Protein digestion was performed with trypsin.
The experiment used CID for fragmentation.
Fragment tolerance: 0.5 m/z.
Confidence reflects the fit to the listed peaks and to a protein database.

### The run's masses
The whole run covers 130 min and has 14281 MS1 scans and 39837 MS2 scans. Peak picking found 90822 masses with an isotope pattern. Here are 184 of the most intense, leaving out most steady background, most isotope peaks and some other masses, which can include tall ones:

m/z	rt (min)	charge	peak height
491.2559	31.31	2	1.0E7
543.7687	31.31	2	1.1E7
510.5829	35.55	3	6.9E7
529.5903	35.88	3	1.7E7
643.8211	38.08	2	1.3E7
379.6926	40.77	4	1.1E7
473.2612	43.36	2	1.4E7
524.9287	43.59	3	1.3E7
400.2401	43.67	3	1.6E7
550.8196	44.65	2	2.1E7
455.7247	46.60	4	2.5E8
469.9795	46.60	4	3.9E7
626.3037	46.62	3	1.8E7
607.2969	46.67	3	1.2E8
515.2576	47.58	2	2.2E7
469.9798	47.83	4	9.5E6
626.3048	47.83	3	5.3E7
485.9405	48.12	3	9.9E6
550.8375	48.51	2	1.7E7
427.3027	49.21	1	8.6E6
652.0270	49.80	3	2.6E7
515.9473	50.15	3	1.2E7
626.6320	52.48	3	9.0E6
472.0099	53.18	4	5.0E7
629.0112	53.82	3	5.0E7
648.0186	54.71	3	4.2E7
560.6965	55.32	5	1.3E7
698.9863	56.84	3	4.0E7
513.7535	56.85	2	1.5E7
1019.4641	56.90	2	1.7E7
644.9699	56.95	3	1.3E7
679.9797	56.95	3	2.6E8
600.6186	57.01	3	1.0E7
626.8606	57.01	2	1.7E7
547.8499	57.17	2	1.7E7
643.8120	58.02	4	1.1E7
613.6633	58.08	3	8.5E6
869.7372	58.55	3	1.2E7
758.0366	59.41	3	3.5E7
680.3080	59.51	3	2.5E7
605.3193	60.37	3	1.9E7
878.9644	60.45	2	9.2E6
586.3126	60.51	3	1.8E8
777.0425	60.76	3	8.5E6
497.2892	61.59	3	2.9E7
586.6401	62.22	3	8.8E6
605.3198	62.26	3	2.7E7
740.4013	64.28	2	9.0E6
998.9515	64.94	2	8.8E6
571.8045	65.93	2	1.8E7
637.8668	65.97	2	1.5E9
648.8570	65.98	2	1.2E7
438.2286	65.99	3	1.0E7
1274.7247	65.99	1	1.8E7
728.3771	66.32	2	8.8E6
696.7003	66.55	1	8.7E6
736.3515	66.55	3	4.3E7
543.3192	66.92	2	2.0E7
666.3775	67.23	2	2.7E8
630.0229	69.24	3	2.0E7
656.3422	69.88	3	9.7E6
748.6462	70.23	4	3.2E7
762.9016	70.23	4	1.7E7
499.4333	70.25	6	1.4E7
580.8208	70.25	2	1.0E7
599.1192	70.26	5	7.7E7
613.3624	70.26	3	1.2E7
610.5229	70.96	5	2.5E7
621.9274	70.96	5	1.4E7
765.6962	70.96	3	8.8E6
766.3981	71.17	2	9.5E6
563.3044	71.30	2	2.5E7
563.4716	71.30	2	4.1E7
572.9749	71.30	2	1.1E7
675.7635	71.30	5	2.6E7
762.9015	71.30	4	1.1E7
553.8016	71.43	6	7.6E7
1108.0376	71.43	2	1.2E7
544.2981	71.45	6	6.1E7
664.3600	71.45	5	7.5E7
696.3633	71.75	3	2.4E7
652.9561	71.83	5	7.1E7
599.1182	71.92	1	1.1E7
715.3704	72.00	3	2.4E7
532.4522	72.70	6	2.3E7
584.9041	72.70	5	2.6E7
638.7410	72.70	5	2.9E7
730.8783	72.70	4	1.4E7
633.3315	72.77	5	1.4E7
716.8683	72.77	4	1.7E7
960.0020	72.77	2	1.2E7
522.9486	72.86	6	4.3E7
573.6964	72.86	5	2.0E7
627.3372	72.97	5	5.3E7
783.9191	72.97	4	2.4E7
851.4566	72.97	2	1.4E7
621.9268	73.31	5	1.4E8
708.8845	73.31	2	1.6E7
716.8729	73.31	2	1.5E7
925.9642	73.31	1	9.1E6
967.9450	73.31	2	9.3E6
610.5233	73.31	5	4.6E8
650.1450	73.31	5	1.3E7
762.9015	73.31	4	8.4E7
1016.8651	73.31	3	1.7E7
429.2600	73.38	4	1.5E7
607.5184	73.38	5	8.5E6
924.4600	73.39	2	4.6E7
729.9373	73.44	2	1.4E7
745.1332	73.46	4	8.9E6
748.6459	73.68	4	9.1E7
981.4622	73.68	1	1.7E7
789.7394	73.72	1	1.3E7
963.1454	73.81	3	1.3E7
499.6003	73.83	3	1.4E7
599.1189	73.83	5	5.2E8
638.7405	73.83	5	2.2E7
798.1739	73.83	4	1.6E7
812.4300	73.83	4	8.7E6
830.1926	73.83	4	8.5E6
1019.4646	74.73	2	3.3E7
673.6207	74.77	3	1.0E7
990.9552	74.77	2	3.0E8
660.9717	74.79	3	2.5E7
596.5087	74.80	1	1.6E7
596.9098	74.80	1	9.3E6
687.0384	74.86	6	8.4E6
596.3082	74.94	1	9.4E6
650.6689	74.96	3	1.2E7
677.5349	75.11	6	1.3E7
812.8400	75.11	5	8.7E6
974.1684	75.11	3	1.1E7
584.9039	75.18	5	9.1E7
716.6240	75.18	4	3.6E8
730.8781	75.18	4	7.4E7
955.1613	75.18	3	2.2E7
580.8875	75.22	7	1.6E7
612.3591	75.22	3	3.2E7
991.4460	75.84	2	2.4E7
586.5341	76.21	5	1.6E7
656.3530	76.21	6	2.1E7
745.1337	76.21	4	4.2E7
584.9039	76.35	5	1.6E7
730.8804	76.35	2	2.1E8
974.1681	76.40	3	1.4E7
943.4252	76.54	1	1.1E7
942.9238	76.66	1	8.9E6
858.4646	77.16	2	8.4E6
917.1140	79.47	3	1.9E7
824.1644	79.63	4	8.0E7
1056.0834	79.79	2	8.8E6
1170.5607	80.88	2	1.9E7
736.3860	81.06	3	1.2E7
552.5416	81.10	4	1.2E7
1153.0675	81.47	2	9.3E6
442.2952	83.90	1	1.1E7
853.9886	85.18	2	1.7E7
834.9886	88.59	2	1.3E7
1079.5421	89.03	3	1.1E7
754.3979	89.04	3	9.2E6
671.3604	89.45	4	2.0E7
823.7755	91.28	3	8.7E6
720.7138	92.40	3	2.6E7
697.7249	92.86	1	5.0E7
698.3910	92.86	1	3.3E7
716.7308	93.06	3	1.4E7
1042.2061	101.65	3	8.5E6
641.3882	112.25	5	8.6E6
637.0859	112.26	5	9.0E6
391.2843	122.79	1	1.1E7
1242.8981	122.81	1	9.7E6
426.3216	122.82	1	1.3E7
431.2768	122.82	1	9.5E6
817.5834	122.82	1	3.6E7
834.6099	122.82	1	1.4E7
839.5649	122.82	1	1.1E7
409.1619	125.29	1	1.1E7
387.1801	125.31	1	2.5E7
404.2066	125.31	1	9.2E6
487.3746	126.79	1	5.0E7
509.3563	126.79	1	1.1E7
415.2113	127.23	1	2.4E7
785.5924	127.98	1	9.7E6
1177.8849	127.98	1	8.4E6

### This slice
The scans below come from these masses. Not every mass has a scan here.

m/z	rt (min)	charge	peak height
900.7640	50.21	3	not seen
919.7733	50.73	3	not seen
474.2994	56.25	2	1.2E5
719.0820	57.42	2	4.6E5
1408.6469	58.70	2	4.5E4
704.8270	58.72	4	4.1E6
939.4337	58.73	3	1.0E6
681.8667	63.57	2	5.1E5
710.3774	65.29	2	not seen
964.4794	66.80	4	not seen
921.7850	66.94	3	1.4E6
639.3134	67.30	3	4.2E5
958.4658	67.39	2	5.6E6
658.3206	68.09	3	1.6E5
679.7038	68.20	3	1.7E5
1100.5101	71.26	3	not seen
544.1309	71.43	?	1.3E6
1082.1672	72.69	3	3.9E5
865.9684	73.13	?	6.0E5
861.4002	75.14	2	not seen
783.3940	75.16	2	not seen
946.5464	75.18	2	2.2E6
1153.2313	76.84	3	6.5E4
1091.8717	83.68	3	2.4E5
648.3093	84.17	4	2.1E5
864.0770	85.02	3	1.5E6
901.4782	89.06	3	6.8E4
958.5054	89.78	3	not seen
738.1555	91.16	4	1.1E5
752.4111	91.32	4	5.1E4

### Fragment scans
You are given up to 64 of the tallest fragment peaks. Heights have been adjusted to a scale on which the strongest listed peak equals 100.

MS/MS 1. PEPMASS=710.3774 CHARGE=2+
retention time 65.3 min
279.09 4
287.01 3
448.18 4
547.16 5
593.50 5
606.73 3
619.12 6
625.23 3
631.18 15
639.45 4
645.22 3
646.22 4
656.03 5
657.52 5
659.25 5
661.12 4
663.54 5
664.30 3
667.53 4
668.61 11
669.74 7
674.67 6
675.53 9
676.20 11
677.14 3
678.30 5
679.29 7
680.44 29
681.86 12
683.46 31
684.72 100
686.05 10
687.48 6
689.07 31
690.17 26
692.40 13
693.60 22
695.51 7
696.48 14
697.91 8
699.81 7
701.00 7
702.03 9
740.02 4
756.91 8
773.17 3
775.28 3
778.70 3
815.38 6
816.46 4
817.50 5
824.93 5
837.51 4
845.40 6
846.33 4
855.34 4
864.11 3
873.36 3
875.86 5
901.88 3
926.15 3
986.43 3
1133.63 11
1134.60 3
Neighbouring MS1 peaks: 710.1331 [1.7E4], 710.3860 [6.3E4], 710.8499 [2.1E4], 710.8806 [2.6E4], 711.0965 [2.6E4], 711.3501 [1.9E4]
Putative peptide: [Carbamidomethyl]-TQFLNIVVDDAK 40%
Interpreted peaks: b(2) 287.01, y(4) 448.18, y(11)^2+ 631.18, y(6) 646.22, y(9) 986.43, y(10) 1133.63, y(10) isotope 1134.60

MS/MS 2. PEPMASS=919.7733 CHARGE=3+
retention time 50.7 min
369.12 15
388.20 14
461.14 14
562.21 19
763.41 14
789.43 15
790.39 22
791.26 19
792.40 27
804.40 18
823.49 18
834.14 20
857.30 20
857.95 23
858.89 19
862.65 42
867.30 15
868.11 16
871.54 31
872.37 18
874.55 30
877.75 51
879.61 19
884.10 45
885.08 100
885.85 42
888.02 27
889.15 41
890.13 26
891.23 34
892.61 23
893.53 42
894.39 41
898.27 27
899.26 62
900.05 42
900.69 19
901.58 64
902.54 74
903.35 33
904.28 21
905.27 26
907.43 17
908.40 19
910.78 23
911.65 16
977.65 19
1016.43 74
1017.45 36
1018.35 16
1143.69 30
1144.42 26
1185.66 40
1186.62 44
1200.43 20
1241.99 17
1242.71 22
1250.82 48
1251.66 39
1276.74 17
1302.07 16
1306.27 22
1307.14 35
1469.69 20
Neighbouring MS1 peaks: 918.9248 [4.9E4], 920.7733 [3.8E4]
Putative peptide: [Carbamidomethyl]-VTTLGETAERLC[Carbamidomethyl]ESHPDATEDLQK 35%
Interpreted peaks: y(3) 388.20, y(7) 804.40, y(22)^3+ 834.14, b(15)-H2O^2+ 862.65, y(23)^3+ 868.11, b(15)^2+ 871.54, b(17)^2+ 977.65, y(9) 1016.43, y(9) isotope 1017.45, y(20)^2+ 1143.69, b(21)^2+ 1185.66, y(21)^2+ 1200.43, y(22)^2+ 1250.82, b(23)^2+ 1306.27

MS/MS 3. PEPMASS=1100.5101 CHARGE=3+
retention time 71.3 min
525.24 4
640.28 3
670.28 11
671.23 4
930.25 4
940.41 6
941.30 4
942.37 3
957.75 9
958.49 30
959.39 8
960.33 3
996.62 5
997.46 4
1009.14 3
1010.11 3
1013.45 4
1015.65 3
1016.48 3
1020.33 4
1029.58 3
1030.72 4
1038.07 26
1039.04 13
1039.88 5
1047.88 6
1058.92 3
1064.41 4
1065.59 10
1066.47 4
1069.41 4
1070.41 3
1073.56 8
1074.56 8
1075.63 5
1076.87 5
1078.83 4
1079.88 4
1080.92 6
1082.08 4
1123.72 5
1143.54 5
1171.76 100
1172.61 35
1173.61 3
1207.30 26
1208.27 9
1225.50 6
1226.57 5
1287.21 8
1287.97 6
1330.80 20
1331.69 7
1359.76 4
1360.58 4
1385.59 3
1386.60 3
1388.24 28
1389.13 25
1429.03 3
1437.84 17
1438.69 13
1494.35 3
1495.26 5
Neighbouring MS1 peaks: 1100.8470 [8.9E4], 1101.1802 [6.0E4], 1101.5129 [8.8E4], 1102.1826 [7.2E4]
Putative peptide: ALGALVDSC[Carbamidomethyl]APGLC[Carbamidomethyl]PDWDSWDASK[Carbamidomethyl]PVNNAR 30%
Interpreted peaks: b(6) 525.24, b(7) 640.28, y(6) 670.28, y(6) isotope 671.23, b(10)-H2O 940.41, b(10)-H2O isotope 941.30, y(16)^2+ 957.75, b(10) 958.49, b(10) isotope 959.39, y(9) 1013.45, y(17)^2+ 1038.07, y(20)^2+ 1171.76, y(21)^2+ 1207.30, b(13) 1225.50, b(13) isotope 1226.57, y(22)^2+ 1287.21, y(23)^2+ 1330.80, b(14) 1385.59, b(14) isotope 1386.60, y(24)^2+ 1388.24, y(25)^2+ 1437.84, y(26)^2+ 1494.35

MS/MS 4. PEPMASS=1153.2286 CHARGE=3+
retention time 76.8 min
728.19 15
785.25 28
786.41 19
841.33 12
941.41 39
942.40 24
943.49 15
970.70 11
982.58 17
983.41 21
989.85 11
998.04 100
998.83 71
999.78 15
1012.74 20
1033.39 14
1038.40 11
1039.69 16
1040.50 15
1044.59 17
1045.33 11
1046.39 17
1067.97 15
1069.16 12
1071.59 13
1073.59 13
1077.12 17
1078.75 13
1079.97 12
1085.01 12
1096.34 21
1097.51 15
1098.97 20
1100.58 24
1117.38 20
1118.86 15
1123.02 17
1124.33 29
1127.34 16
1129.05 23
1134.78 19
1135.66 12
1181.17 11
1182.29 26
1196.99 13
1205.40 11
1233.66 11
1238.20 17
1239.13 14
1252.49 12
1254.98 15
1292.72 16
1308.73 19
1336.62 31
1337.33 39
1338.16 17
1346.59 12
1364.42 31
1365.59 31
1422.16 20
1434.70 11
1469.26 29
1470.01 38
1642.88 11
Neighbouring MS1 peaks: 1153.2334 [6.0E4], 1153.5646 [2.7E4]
Putative peptide: [Carbamidomethyl]-IEGSDKVPVDPATYGQFYGGDSYIILYNYR 30%
Interpreted peaks: y(5) 728.19, y(6) 841.33, b(9) 982.58, y(17)^2+ 1046.39, y(8)-NH3 1100.58, y(20)^2+ 1181.17, b(23)^2+ 1252.49, y(23)^2+ 1336.62, b(25)^2+ 1365.59, b(26)^2+ 1422.16

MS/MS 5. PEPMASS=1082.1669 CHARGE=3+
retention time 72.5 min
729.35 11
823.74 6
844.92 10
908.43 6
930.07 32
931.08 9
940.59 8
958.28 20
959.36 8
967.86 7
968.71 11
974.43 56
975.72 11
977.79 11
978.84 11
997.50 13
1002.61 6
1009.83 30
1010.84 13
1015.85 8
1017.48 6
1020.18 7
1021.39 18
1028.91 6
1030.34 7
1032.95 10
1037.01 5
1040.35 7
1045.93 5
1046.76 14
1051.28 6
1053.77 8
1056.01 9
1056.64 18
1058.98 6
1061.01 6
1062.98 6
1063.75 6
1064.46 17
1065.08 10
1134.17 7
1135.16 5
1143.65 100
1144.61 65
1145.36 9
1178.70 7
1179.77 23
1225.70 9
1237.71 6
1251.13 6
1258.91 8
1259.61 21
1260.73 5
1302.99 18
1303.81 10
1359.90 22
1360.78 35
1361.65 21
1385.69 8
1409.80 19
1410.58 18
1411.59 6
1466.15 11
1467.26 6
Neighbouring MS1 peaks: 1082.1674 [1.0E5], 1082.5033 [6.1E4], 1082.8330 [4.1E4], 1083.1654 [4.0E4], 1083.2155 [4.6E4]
Putative peptide: ALGALVDSC[Carbamidomethyl]APGLC[Carbamidomethyl]PDWDSWDASKPVN[Deamidated]NAR at M+1 40%; alternatively ALGALVDSC[Carbamidomethyl]APGLC[Carbamidomethyl]PDWDSWDASKPVNN[Deamidated]AR at M+1 35%
Interpreted peaks under the best match: y(16)^2+ 930.07, b(10) 958.28, b(10) isotope 959.36, y(17)^2+ 1009.83, y(20)^2+ 1143.65, b(13) 1225.70, y(23)^2+ 1302.99, b(14) 1385.69, y(25)^2+ 1409.80, y(26)^2+ 1466.15

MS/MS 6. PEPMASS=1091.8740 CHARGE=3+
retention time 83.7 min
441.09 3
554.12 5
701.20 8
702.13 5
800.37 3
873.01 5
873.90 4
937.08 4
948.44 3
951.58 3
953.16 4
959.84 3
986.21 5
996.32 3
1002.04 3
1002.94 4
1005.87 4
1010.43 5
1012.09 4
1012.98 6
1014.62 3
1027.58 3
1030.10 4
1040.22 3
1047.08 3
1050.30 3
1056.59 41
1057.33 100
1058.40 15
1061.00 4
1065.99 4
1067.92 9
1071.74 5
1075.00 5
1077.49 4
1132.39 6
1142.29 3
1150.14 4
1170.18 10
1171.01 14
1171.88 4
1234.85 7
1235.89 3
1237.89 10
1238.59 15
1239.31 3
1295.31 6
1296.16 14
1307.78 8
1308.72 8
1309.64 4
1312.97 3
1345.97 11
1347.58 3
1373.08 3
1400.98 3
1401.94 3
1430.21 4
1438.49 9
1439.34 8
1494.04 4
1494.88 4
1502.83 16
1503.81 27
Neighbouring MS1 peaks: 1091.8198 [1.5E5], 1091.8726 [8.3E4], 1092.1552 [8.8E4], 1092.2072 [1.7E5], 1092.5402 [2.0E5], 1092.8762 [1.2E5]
Putative peptide: [Carbamidomethyl]-VIEGQTDPDYQLLGQRLEGLDTDWDALR 70%
Interpreted peaks: b(7) 800.37, y(15)^2+ 873.01, y(17)^2+ 986.21, y(18)^2+ 1050.30, b(18)^2+ 1057.33, b(20)^2+ 1142.29, y(21)^2+ 1237.89, y(22)^2+ 1295.31, b(23)^2+ 1307.78, y(23)^2+ 1345.97, y(25)^2+ 1438.49, y(26)^2+ 1502.83

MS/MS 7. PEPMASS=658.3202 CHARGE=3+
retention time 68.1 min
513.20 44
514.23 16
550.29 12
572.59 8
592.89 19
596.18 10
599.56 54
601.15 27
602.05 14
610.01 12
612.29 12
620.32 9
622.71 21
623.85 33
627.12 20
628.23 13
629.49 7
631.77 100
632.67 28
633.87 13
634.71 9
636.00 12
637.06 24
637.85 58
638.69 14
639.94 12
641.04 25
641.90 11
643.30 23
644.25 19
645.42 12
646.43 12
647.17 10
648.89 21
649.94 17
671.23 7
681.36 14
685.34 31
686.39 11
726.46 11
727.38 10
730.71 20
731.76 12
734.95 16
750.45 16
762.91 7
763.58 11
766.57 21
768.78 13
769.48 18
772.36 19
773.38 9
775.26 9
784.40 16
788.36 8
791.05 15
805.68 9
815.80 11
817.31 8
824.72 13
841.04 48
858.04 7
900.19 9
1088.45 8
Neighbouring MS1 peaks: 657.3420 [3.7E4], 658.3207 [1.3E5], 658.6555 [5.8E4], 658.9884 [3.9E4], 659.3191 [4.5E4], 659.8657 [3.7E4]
Putative peptide: [Carbamidomethyl]-IILDC[Carbamidomethyl]GEDDLC[Carbamidomethyl]VPQLR 15%; alternatively IILD[Carbamidomethyl]C[Carbamidomethyl]GEDDLC[Carbamidomethyl]VPQLR 10%
The site of the modification is ambiguous.
Interpreted peaks under the best match: y(4) 513.20, y(4) isotope 514.23, y(5) 612.29, y(10)^2+ 622.71, b(11)^2+ 681.36, y(6) 772.36, y(6) isotope 773.38, b(15)^2+ 900.19, b(9) 1088.45

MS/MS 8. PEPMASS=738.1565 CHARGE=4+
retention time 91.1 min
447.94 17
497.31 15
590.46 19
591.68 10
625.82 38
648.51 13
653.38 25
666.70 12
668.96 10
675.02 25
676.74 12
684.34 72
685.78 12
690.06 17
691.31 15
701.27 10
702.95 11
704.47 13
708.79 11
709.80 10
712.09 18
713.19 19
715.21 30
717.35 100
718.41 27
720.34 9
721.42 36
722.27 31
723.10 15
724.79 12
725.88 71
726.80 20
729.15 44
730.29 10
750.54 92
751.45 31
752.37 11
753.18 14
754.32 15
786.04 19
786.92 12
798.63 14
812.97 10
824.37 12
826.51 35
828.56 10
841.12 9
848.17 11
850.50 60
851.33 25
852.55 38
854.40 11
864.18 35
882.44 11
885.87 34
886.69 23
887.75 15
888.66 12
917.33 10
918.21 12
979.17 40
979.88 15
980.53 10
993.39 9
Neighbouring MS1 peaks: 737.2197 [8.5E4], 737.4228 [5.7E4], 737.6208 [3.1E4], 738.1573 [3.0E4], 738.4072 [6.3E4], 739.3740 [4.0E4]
Putative peptide: GHAAPILYAVWAEAGFLPEAELLNLRK 90%
Interpreted peaks: b(9)^2+ 447.94, b(10)^2+ 497.31, b(11)^2+ 590.46, b(12)^2+ 625.82, b(14)^2+ 725.88, y(13)^2+ 750.54, b(15)^2+ 754.32, y(14)^2+ 786.04, y(15)^2+ 850.50, y(17)^2+ 979.17

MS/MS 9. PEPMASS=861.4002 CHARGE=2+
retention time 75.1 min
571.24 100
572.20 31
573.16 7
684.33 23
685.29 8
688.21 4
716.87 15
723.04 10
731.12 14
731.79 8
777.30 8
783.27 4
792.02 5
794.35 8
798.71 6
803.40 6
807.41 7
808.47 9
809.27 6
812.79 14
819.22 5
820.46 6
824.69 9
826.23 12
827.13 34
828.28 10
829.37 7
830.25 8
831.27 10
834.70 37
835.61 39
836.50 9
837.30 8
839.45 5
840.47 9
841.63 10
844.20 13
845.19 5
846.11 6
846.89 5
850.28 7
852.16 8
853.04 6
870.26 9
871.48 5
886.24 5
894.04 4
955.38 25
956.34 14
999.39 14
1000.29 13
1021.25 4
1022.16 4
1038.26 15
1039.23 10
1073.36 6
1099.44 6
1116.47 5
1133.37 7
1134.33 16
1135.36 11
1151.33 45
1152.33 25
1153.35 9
Putative peptide: NSN[Deamidated]C[Carbamidomethyl]FVEWIPNNVK 25%; alternatively N[Deamidated]SNC[Carbamidomethyl]FVEWIPNNVK 20%
The site of the modification is ambiguous.
Interpreted peaks under the best match: y(5) 571.24, y(5) isotope 572.20, y(6) 684.33, y(6) isotope 685.29, b(6) 723.04, b(7) 852.16, y(7) 870.26, y(8) 999.39, b(8)-NH3 1021.25, b(8) 1038.26, b(8) isotope 1039.23, b(9)-H2O 1133.37, b(9)-NH3 1134.33, b(9)-NH3 isotope 1135.36, b(9) 1151.33, b(9) isotope 1152.33

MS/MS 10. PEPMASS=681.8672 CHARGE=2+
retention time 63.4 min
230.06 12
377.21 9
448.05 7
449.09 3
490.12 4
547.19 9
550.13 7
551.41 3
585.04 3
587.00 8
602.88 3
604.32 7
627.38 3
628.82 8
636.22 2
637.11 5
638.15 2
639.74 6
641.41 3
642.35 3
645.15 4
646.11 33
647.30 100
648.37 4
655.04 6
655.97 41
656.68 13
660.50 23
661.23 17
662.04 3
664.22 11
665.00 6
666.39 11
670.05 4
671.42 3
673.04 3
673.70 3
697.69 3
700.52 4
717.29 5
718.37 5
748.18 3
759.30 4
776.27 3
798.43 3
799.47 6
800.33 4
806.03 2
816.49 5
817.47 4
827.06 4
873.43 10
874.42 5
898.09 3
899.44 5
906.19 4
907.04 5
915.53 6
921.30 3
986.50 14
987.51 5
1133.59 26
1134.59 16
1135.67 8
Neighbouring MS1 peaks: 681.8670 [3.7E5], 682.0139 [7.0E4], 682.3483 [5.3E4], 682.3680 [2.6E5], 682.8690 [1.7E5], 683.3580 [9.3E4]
Putative peptide: TQFLNIVVDDAK 99%
Interpreted peaks: b(2) 230.06, b(3) 377.21, y(4) 448.05, y(4) isotope 449.09, b(4) 490.12, y(5) 547.19, b(5) 604.32, y(6) 646.11, b(6) 717.29, y(7) 759.30, b(7)-H2O 798.43, b(7)-NH3 799.47, b(7)-NH3 isotope 800.33, b(7) 816.49, y(8) 873.43, y(8) isotope 874.42, b(8) 915.53, y(9) 986.50, y(9) isotope 987.51, y(10) 1133.59, y(10) isotope 1134.59

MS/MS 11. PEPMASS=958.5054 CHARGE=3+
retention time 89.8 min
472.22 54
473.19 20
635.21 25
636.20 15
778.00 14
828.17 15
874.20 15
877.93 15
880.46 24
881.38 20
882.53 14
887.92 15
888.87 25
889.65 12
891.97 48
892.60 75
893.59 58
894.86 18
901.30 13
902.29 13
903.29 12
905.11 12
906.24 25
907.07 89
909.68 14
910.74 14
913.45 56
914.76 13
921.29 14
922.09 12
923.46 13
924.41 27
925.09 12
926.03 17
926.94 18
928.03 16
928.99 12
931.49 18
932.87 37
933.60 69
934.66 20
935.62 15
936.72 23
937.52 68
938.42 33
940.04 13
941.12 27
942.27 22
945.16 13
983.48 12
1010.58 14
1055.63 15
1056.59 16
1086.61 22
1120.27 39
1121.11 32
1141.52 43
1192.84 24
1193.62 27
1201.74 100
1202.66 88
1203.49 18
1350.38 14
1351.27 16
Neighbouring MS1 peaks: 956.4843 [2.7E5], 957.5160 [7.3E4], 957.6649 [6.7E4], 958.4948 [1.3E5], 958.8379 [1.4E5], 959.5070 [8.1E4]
Putative peptide: [Carbamidomethyl]-GRQLDALAQQIATLC[Carbamidomethyl]ATLQEYPSIR 35%
Interpreted peaks: y(4) 472.22, y(4) isotope 473.19, y(5) 635.21, y(7) 892.60, b(17)-H2O^2+ 926.03, y(16)^2+ 932.87, b(9) 1010.58, b(19)^2+ 1055.63, b(20)^2+ 1120.27, b(21)^2+ 1201.74, b(24)^2+ 1350.38

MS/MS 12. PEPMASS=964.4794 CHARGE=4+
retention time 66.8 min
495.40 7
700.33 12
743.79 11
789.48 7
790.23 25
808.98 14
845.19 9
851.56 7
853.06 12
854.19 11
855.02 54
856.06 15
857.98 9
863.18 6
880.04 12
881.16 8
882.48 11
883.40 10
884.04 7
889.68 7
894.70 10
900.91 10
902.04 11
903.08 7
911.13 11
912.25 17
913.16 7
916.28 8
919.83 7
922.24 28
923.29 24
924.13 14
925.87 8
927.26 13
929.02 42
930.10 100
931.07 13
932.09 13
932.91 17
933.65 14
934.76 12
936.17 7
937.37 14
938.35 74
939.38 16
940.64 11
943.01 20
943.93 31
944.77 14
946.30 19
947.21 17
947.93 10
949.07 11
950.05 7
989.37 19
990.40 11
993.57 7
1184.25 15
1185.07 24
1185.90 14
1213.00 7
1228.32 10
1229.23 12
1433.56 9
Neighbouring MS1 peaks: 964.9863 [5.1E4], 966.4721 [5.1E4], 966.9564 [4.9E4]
Putative peptide: none found

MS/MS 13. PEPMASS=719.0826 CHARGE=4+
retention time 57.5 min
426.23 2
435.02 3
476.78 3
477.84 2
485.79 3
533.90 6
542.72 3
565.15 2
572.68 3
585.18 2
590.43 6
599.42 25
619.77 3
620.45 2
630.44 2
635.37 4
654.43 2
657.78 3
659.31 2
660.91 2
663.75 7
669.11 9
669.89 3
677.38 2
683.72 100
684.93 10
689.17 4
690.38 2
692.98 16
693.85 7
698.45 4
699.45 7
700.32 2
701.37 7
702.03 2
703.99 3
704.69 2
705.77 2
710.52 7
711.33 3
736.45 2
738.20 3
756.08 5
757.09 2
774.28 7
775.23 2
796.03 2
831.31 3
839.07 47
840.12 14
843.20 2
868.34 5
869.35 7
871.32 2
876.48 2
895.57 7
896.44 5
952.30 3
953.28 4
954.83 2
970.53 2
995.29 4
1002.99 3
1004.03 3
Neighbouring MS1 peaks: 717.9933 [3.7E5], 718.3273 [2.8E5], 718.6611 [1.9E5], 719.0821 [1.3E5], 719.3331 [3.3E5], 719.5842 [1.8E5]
Putative peptide: THSDSDILTNIEDPSSH[Carbamidomethyl]VPEFSSSSK 25%; alternatively THSDSDILTNIED[Carbamidomethyl]PSSHVPEFSSSSK 10%
The site of the modification is ambiguous.
Interpreted peaks under the best match: b(11)^2+ 599.42, y(18)^3+ 669.11, y(14)^2+ 774.28, y(15)^2+ 839.07, y(8) 868.34, b(8) 869.35

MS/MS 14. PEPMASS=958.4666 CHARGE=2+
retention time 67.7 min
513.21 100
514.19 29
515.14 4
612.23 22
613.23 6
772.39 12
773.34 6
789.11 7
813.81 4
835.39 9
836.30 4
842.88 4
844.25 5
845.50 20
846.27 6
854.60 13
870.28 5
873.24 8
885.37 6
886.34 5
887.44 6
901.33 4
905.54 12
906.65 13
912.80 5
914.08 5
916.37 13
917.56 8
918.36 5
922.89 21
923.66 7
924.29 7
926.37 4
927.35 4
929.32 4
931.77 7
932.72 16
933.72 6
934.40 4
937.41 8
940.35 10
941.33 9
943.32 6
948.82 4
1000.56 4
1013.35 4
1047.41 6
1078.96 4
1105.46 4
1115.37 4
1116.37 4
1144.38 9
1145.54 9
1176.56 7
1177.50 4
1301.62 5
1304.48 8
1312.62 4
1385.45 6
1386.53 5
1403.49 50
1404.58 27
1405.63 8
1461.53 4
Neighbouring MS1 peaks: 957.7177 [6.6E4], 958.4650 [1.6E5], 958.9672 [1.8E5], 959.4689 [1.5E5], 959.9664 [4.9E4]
Putative peptide: IILDC[Carbamidomethyl]GEDDLC[Carbamidomethyl]VPQLR 99%
Interpreted peaks: y(4) 513.21, y(4) isotope 514.19, y(5) 612.23, y(5) isotope 613.23, y(6) 772.39, y(14)^2+ 845.50, y(7) 885.37, b(8) 916.37, b(8) isotope 917.56, y(8) 1000.56, b(9)-H2O 1013.35, y(9) 1115.37, y(9) isotope 1116.37, b(10) 1144.38, y(11) 1301.62, b(11) 1304.48, b(12)-H2O 1385.45, b(12)-H2O isotope 1386.53, b(12) 1403.49, b(12) isotope 1404.58, y(12) 1461.53

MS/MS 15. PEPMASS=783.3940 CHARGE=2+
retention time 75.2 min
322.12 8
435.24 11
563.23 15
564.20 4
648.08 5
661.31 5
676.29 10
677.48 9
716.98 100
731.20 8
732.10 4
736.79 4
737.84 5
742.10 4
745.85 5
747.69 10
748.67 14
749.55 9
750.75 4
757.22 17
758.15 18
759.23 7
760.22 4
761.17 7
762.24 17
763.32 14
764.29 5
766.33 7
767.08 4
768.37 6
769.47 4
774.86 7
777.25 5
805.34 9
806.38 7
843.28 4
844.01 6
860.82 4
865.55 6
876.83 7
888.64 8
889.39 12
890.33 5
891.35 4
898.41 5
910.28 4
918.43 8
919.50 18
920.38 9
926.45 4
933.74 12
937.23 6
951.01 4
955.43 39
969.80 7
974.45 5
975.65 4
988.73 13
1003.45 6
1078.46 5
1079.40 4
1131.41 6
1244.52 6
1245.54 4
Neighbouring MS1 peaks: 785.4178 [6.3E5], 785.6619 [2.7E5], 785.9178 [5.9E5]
Putative peptide: MLDQC[Carbamidomethyl]LELQLFR 90%
Interpreted peaks: y(2) 322.12, y(3) 435.24, y(4) 563.23, y(4) isotope 564.20, b(5) 648.08, y(10)^2+ 661.31, y(5) 676.29, b(6) 761.17, y(6) 805.34, y(7) 918.43, b(8) 1003.45, y(8) 1078.46, y(8) isotope 1079.40, b(9) 1131.41, b(10) 1244.52, b(10) isotope 1245.54

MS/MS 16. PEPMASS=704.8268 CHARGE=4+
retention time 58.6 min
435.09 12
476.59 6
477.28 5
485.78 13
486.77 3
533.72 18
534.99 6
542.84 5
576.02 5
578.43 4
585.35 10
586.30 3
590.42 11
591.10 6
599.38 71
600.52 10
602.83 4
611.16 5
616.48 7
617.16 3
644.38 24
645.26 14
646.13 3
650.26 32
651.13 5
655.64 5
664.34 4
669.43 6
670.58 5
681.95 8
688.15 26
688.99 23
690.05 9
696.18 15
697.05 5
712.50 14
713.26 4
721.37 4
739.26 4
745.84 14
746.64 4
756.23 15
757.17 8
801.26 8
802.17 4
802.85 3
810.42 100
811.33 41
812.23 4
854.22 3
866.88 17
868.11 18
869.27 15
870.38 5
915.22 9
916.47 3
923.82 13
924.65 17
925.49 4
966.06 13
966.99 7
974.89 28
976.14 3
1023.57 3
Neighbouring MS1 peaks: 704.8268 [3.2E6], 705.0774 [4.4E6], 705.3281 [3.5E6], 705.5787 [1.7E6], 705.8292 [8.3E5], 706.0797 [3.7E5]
Putative peptide: THSDSDILTNIEDPSSHVPEFSSSSK 90%
Interpreted peaks: b(8)^2+ or y(8)^2+ 435.09, b(9)^2+ 485.78, b(11)^2+ 599.38, y(18)^3+ or b(18)^3+ 650.26, y(13)^2+ 688.15, b(13)^2+ 721.37, y(14)^2+ 745.84, b(7) 756.23, b(7) isotope 757.17, y(15)^2+ 810.42, y(16)^2+ 866.88, y(8) 868.11, y(17)^2+ 923.82, b(18)^2+ or y(18)^2+ 974.89, b(19)^2+ 1023.57

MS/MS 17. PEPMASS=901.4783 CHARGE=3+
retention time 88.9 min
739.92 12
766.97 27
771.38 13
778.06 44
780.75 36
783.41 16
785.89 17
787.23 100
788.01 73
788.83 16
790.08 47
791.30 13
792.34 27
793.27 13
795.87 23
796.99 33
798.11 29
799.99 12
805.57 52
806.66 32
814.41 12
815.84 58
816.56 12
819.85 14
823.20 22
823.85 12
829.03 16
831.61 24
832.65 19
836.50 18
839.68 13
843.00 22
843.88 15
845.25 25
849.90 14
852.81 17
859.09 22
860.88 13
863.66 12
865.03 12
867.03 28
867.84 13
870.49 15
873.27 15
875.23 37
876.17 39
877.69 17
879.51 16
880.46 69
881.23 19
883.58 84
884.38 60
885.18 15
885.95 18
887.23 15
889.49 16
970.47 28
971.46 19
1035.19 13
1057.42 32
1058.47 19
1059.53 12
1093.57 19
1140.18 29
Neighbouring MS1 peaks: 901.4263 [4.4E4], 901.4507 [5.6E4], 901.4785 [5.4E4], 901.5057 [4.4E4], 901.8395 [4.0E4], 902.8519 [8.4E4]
Putative peptide: IVEHTGELTLPNLDLSPYQLFFR 90%
Interpreted peaks: b(14)^2+ 766.97, y(13)^2+ 805.57, b(16)^2+ 867.03, b(8) 879.51, y(7) 970.47, y(7) isotope 971.46, y(8) 1057.42, y(8) isotope 1058.47, b(10) 1093.57

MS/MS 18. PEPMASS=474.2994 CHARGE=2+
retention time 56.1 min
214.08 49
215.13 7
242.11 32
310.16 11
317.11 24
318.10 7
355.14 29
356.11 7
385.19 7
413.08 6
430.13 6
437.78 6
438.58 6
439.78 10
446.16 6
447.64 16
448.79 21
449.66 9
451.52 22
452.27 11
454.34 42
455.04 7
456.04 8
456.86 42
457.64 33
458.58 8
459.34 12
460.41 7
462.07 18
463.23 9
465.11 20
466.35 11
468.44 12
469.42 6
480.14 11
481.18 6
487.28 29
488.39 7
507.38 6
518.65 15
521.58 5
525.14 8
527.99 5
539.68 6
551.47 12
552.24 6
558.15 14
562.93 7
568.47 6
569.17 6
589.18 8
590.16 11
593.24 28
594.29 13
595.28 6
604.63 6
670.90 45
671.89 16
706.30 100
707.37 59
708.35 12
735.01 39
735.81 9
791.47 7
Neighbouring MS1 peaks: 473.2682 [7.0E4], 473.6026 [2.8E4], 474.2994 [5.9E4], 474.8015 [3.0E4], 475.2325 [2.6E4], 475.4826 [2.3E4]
Putative peptide: [Carbamidomethyl]-ALILGIYK 45%
Interpreted peaks: a(2) 214.08, b(2) 242.11, y(2) 310.16, b(3) 355.14, b(3) isotope 356.11, parent-H2O^2+ 465.11, y(4) 480.14, b(5)-H2O 507.38, b(5) 525.14, y(5) 593.24, y(5) isotope 594.29, y(6) 706.30, y(6) isotope 707.37

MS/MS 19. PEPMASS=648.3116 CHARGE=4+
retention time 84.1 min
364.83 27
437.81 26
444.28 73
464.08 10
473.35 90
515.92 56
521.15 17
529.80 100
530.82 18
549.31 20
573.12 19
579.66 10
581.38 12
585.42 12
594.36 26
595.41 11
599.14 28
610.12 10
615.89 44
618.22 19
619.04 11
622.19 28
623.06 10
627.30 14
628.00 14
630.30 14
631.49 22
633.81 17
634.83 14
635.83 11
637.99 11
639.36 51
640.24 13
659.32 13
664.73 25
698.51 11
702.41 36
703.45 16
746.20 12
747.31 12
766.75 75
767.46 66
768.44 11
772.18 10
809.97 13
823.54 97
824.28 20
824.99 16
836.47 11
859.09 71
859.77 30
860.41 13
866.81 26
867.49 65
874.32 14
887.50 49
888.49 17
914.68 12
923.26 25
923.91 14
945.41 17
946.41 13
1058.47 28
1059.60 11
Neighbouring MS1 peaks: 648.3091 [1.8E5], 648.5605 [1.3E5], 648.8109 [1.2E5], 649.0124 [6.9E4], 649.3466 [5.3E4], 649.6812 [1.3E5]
Putative peptide: REDPTFQALEDFGTELIDSGH[Carbamidomethyl]R 20%; alternatively REDPTFQALED[Carbamidomethyl]FGTELIDSGHR 10%; alternatively REDPTFQALEDFGTELID[Carbamidomethyl]SGHR 10%
The site of the modification is ambiguous.
Interpreted peaks under the best match: b(7)^2+ 437.81, b(8)^2+ 473.35, b(9)^2+ 529.80, b(10)^2+ 594.36, b(5) 599.14, y(16)^3+ 615.89, y(12)^2+ 702.41, b(6) 746.20, y(13)^2+ 766.75, y(14)^2+ 823.54, y(7)-H2O 836.47, y(15)^2+ 859.09, b(7) 874.32, y(16)^2+ 923.26, b(8) 945.41, b(8) isotope 946.41, b(9) 1058.47, b(9) isotope 1059.60

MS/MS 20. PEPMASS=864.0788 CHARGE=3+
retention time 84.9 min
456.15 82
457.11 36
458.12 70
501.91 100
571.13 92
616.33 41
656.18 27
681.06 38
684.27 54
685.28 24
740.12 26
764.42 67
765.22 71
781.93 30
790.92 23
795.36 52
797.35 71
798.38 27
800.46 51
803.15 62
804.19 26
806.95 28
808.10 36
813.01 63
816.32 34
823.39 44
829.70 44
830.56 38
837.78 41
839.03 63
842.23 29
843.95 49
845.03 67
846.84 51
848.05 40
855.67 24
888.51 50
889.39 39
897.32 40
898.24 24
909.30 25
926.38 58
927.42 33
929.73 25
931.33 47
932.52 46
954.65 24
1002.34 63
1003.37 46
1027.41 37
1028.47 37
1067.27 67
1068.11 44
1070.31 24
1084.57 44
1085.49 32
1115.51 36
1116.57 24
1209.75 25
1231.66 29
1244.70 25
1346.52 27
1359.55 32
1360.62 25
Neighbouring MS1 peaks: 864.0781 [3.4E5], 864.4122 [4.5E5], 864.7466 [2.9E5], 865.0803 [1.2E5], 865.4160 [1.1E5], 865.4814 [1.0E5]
Putative peptide: [Carbamidomethyl]-REDPTFQALEDFGTELIDSGHR 55%; alternatively RED[Carbamidomethyl]PTFQALEDFGTELIDSGHR 10%; alternatively RE[Carbamidomethyl]DPTFQALEDFGTELIDSGHR 10%
The site of the modification is ambiguous.
Interpreted peaks under the best match: y(4) 456.15, b(3) 458.12, y(5) 571.13, y(11)^2+ 616.33, b(5) 656.18, y(6) 684.27, y(6) isotope 685.28, y(14)^2+ 795.36, y(7) 797.35, y(7) isotope 798.38, b(15)^2+ 897.32, y(8)-NH3 909.30, y(8) 926.38, y(8) isotope 927.42, b(7) 931.33, b(8) 1002.34, b(8) isotope 1003.37, y(9) 1027.41, y(19)^2+ 1067.27, y(10) 1084.57, y(10) isotope 1085.49, b(9) 1115.51, b(9) isotope 1116.57, y(11) 1231.66, y(12) 1346.52, b(11) 1359.55, b(11) isotope 1360.62

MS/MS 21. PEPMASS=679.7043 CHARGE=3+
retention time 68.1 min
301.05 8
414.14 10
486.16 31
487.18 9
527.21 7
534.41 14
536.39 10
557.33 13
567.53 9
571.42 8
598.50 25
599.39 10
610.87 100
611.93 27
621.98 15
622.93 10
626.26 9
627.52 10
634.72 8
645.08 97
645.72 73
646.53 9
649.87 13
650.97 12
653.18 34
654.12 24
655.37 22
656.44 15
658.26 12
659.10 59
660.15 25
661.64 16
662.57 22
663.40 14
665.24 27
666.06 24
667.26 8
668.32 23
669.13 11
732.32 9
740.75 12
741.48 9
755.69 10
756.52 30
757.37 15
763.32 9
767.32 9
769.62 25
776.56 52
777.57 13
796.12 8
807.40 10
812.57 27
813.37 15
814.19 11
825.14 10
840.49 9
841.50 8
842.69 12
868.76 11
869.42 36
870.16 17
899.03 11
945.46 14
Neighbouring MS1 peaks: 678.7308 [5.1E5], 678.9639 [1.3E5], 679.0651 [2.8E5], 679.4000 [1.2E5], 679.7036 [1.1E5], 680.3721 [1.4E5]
Putative peptide: [Carbamidomethyl]-DQLIVNLLKEEQAPQNK 60%; alternatively D[Carbamidomethyl]QLIVNLLKEEQAPQNK 10%
The site of the modification is ambiguous.
Interpreted peaks under the best match: b(2) 301.05, b(3) 414.14, y(4) 486.16, y(4) isotope 487.18, b(4) 527.21, y(9)^2+ 536.39, y(5) 557.33, b(5) 626.26, b(13)^2+ 776.56, y(14)^2+ 812.57, b(14)^2+ 825.14, y(15)^2+ 869.42

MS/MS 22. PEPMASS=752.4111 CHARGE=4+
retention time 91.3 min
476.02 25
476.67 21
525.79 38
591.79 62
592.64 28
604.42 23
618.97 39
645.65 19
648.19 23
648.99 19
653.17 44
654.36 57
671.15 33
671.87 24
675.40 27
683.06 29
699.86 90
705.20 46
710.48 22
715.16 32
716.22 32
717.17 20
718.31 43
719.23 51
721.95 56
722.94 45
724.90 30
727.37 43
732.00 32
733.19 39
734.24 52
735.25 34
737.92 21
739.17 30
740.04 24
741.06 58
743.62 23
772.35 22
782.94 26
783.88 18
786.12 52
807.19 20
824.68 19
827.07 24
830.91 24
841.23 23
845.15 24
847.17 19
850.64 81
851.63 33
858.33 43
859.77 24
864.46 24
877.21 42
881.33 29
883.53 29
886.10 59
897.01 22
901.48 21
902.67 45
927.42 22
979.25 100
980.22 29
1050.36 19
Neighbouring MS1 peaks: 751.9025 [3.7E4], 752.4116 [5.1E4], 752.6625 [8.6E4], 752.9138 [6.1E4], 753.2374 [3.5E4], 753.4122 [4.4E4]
Putative peptide: [Carbamidomethyl]-GHAAPILYAVWAEAGFLPEAELLNLRK 25%; alternatively GH[Carbamidomethyl]AAPILYAVWAEAGFLPEAELLNLRK 10%
The site of the modification is ambiguous.
Interpreted peaks under the best match: b(10)^2+ 525.79, b(6) 604.42, b(11)^2+ 618.97, y(17)^3+ 653.17, b(12)^2+ 654.36, b(13)^2+ 719.23, b(15)^2+ 782.94, y(14)^2+ 786.12, y(15)^2+ 850.64, y(16)^2+ 886.10, y(17)^2+ 979.25

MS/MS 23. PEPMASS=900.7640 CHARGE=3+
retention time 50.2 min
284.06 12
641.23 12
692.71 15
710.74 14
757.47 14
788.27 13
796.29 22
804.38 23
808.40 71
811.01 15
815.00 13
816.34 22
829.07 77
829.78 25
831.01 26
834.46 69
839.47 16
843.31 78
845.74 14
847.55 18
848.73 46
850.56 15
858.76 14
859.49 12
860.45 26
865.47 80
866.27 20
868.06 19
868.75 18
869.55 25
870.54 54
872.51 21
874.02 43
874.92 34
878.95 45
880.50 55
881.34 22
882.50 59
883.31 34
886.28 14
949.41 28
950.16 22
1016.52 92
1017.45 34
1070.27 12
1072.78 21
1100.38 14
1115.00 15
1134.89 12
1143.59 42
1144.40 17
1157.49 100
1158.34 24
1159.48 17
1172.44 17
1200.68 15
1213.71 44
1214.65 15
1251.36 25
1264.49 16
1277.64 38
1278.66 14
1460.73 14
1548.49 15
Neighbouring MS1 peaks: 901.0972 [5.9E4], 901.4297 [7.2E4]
Putative peptide: VTTLGETAERLC[Carbamidomethyl]ESHPDATEDLQK 90%
Interpreted peaks: b(3)-H2O 284.06, y(7) 804.38, b(15)^2+ 843.31, y(23)^3+ 868.06, b(16)-H2O^2+ 882.50, b(17)^2+ 949.41, y(9) 1016.52, y(9) isotope 1017.45, y(19)^2+ 1115.00, y(20)^2+ 1143.59, b(21)^2+ 1157.49, b(22)^2+ 1213.71, b(23)^2+ 1277.64, b(13) 1460.73

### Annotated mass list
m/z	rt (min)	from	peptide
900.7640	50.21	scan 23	VTTLGETAERLC[Carbamidomethyl]ESHPDATEDLQK
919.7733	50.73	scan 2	[Carbamidomethyl]-VTTLGETAERLC[Carbamidomethyl]ESHPDATEDLQK (only a guess)
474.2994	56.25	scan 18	[Carbamidomethyl]-ALILGIYK (only a guess)
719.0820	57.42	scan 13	THSDSDILTNIEDPSSH[Carbamidomethyl]VPEFSSSSK (only a guess)
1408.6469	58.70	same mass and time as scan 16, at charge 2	THSDSDILTNIEDPSSHVPEFSSSSK
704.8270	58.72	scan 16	THSDSDILTNIEDPSSHVPEFSSSSK
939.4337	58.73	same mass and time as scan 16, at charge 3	THSDSDILTNIEDPSSHVPEFSSSSK
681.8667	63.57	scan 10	TQFLNIVVDDAK
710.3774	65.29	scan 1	[Carbamidomethyl]-TQFLNIVVDDAK (only a guess)
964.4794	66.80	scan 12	unlabelled
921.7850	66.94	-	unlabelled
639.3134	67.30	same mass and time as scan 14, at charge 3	IILDC[Carbamidomethyl]GEDDLC[Carbamidomethyl]VPQLR
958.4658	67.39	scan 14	IILDC[Carbamidomethyl]GEDDLC[Carbamidomethyl]VPQLR
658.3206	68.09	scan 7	[Carbamidomethyl]-IILDC[Carbamidomethyl]GEDDLC[Carbamidomethyl]VPQLR (only a guess)
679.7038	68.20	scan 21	[Carbamidomethyl]-DQLIVNLLKEEQAPQNK (uncertain)
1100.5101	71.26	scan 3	ALGALVDSC[Carbamidomethyl]APGLC[Carbamidomethyl]PDWDSWDASK[Carbamidomethyl]PVNNAR (only a guess)
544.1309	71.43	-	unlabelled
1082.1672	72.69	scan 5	ALGALVDSC[Carbamidomethyl]APGLC[Carbamidomethyl]PDWDSWDASKPVN[Deamidated]NAR at M+1 (only a guess)
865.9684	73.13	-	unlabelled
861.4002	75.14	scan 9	NSN[Deamidated]C[Carbamidomethyl]FVEWIPNNVK (only a guess)
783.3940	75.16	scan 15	MLDQC[Carbamidomethyl]LELQLFR
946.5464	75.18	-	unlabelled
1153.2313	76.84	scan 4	[Carbamidomethyl]-IEGSDKVPVDPATYGQFYGGDSYIILYNYR (only a guess)
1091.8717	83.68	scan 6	[Carbamidomethyl]-VIEGQTDPDYQLLGQRLEGLDTDWDALR (uncertain)
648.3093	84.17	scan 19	REDPTFQALEDFGTELIDSGH[Carbamidomethyl]R (only a guess)
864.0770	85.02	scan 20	[Carbamidomethyl]-REDPTFQALEDFGTELIDSGHR (uncertain)
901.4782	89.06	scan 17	IVEHTGELTLPNLDLSPYQLFFR
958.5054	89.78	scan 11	[Carbamidomethyl]-GRQLDALAQQIATLC[Carbamidomethyl]ATLQEYPSIR (only a guess)
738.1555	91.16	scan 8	GHAAPILYAVWAEAGFLPEAELLNLRK
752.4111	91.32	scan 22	[Carbamidomethyl]-GHAAPILYAVWAEAGFLPEAELLNLRK (only a guess)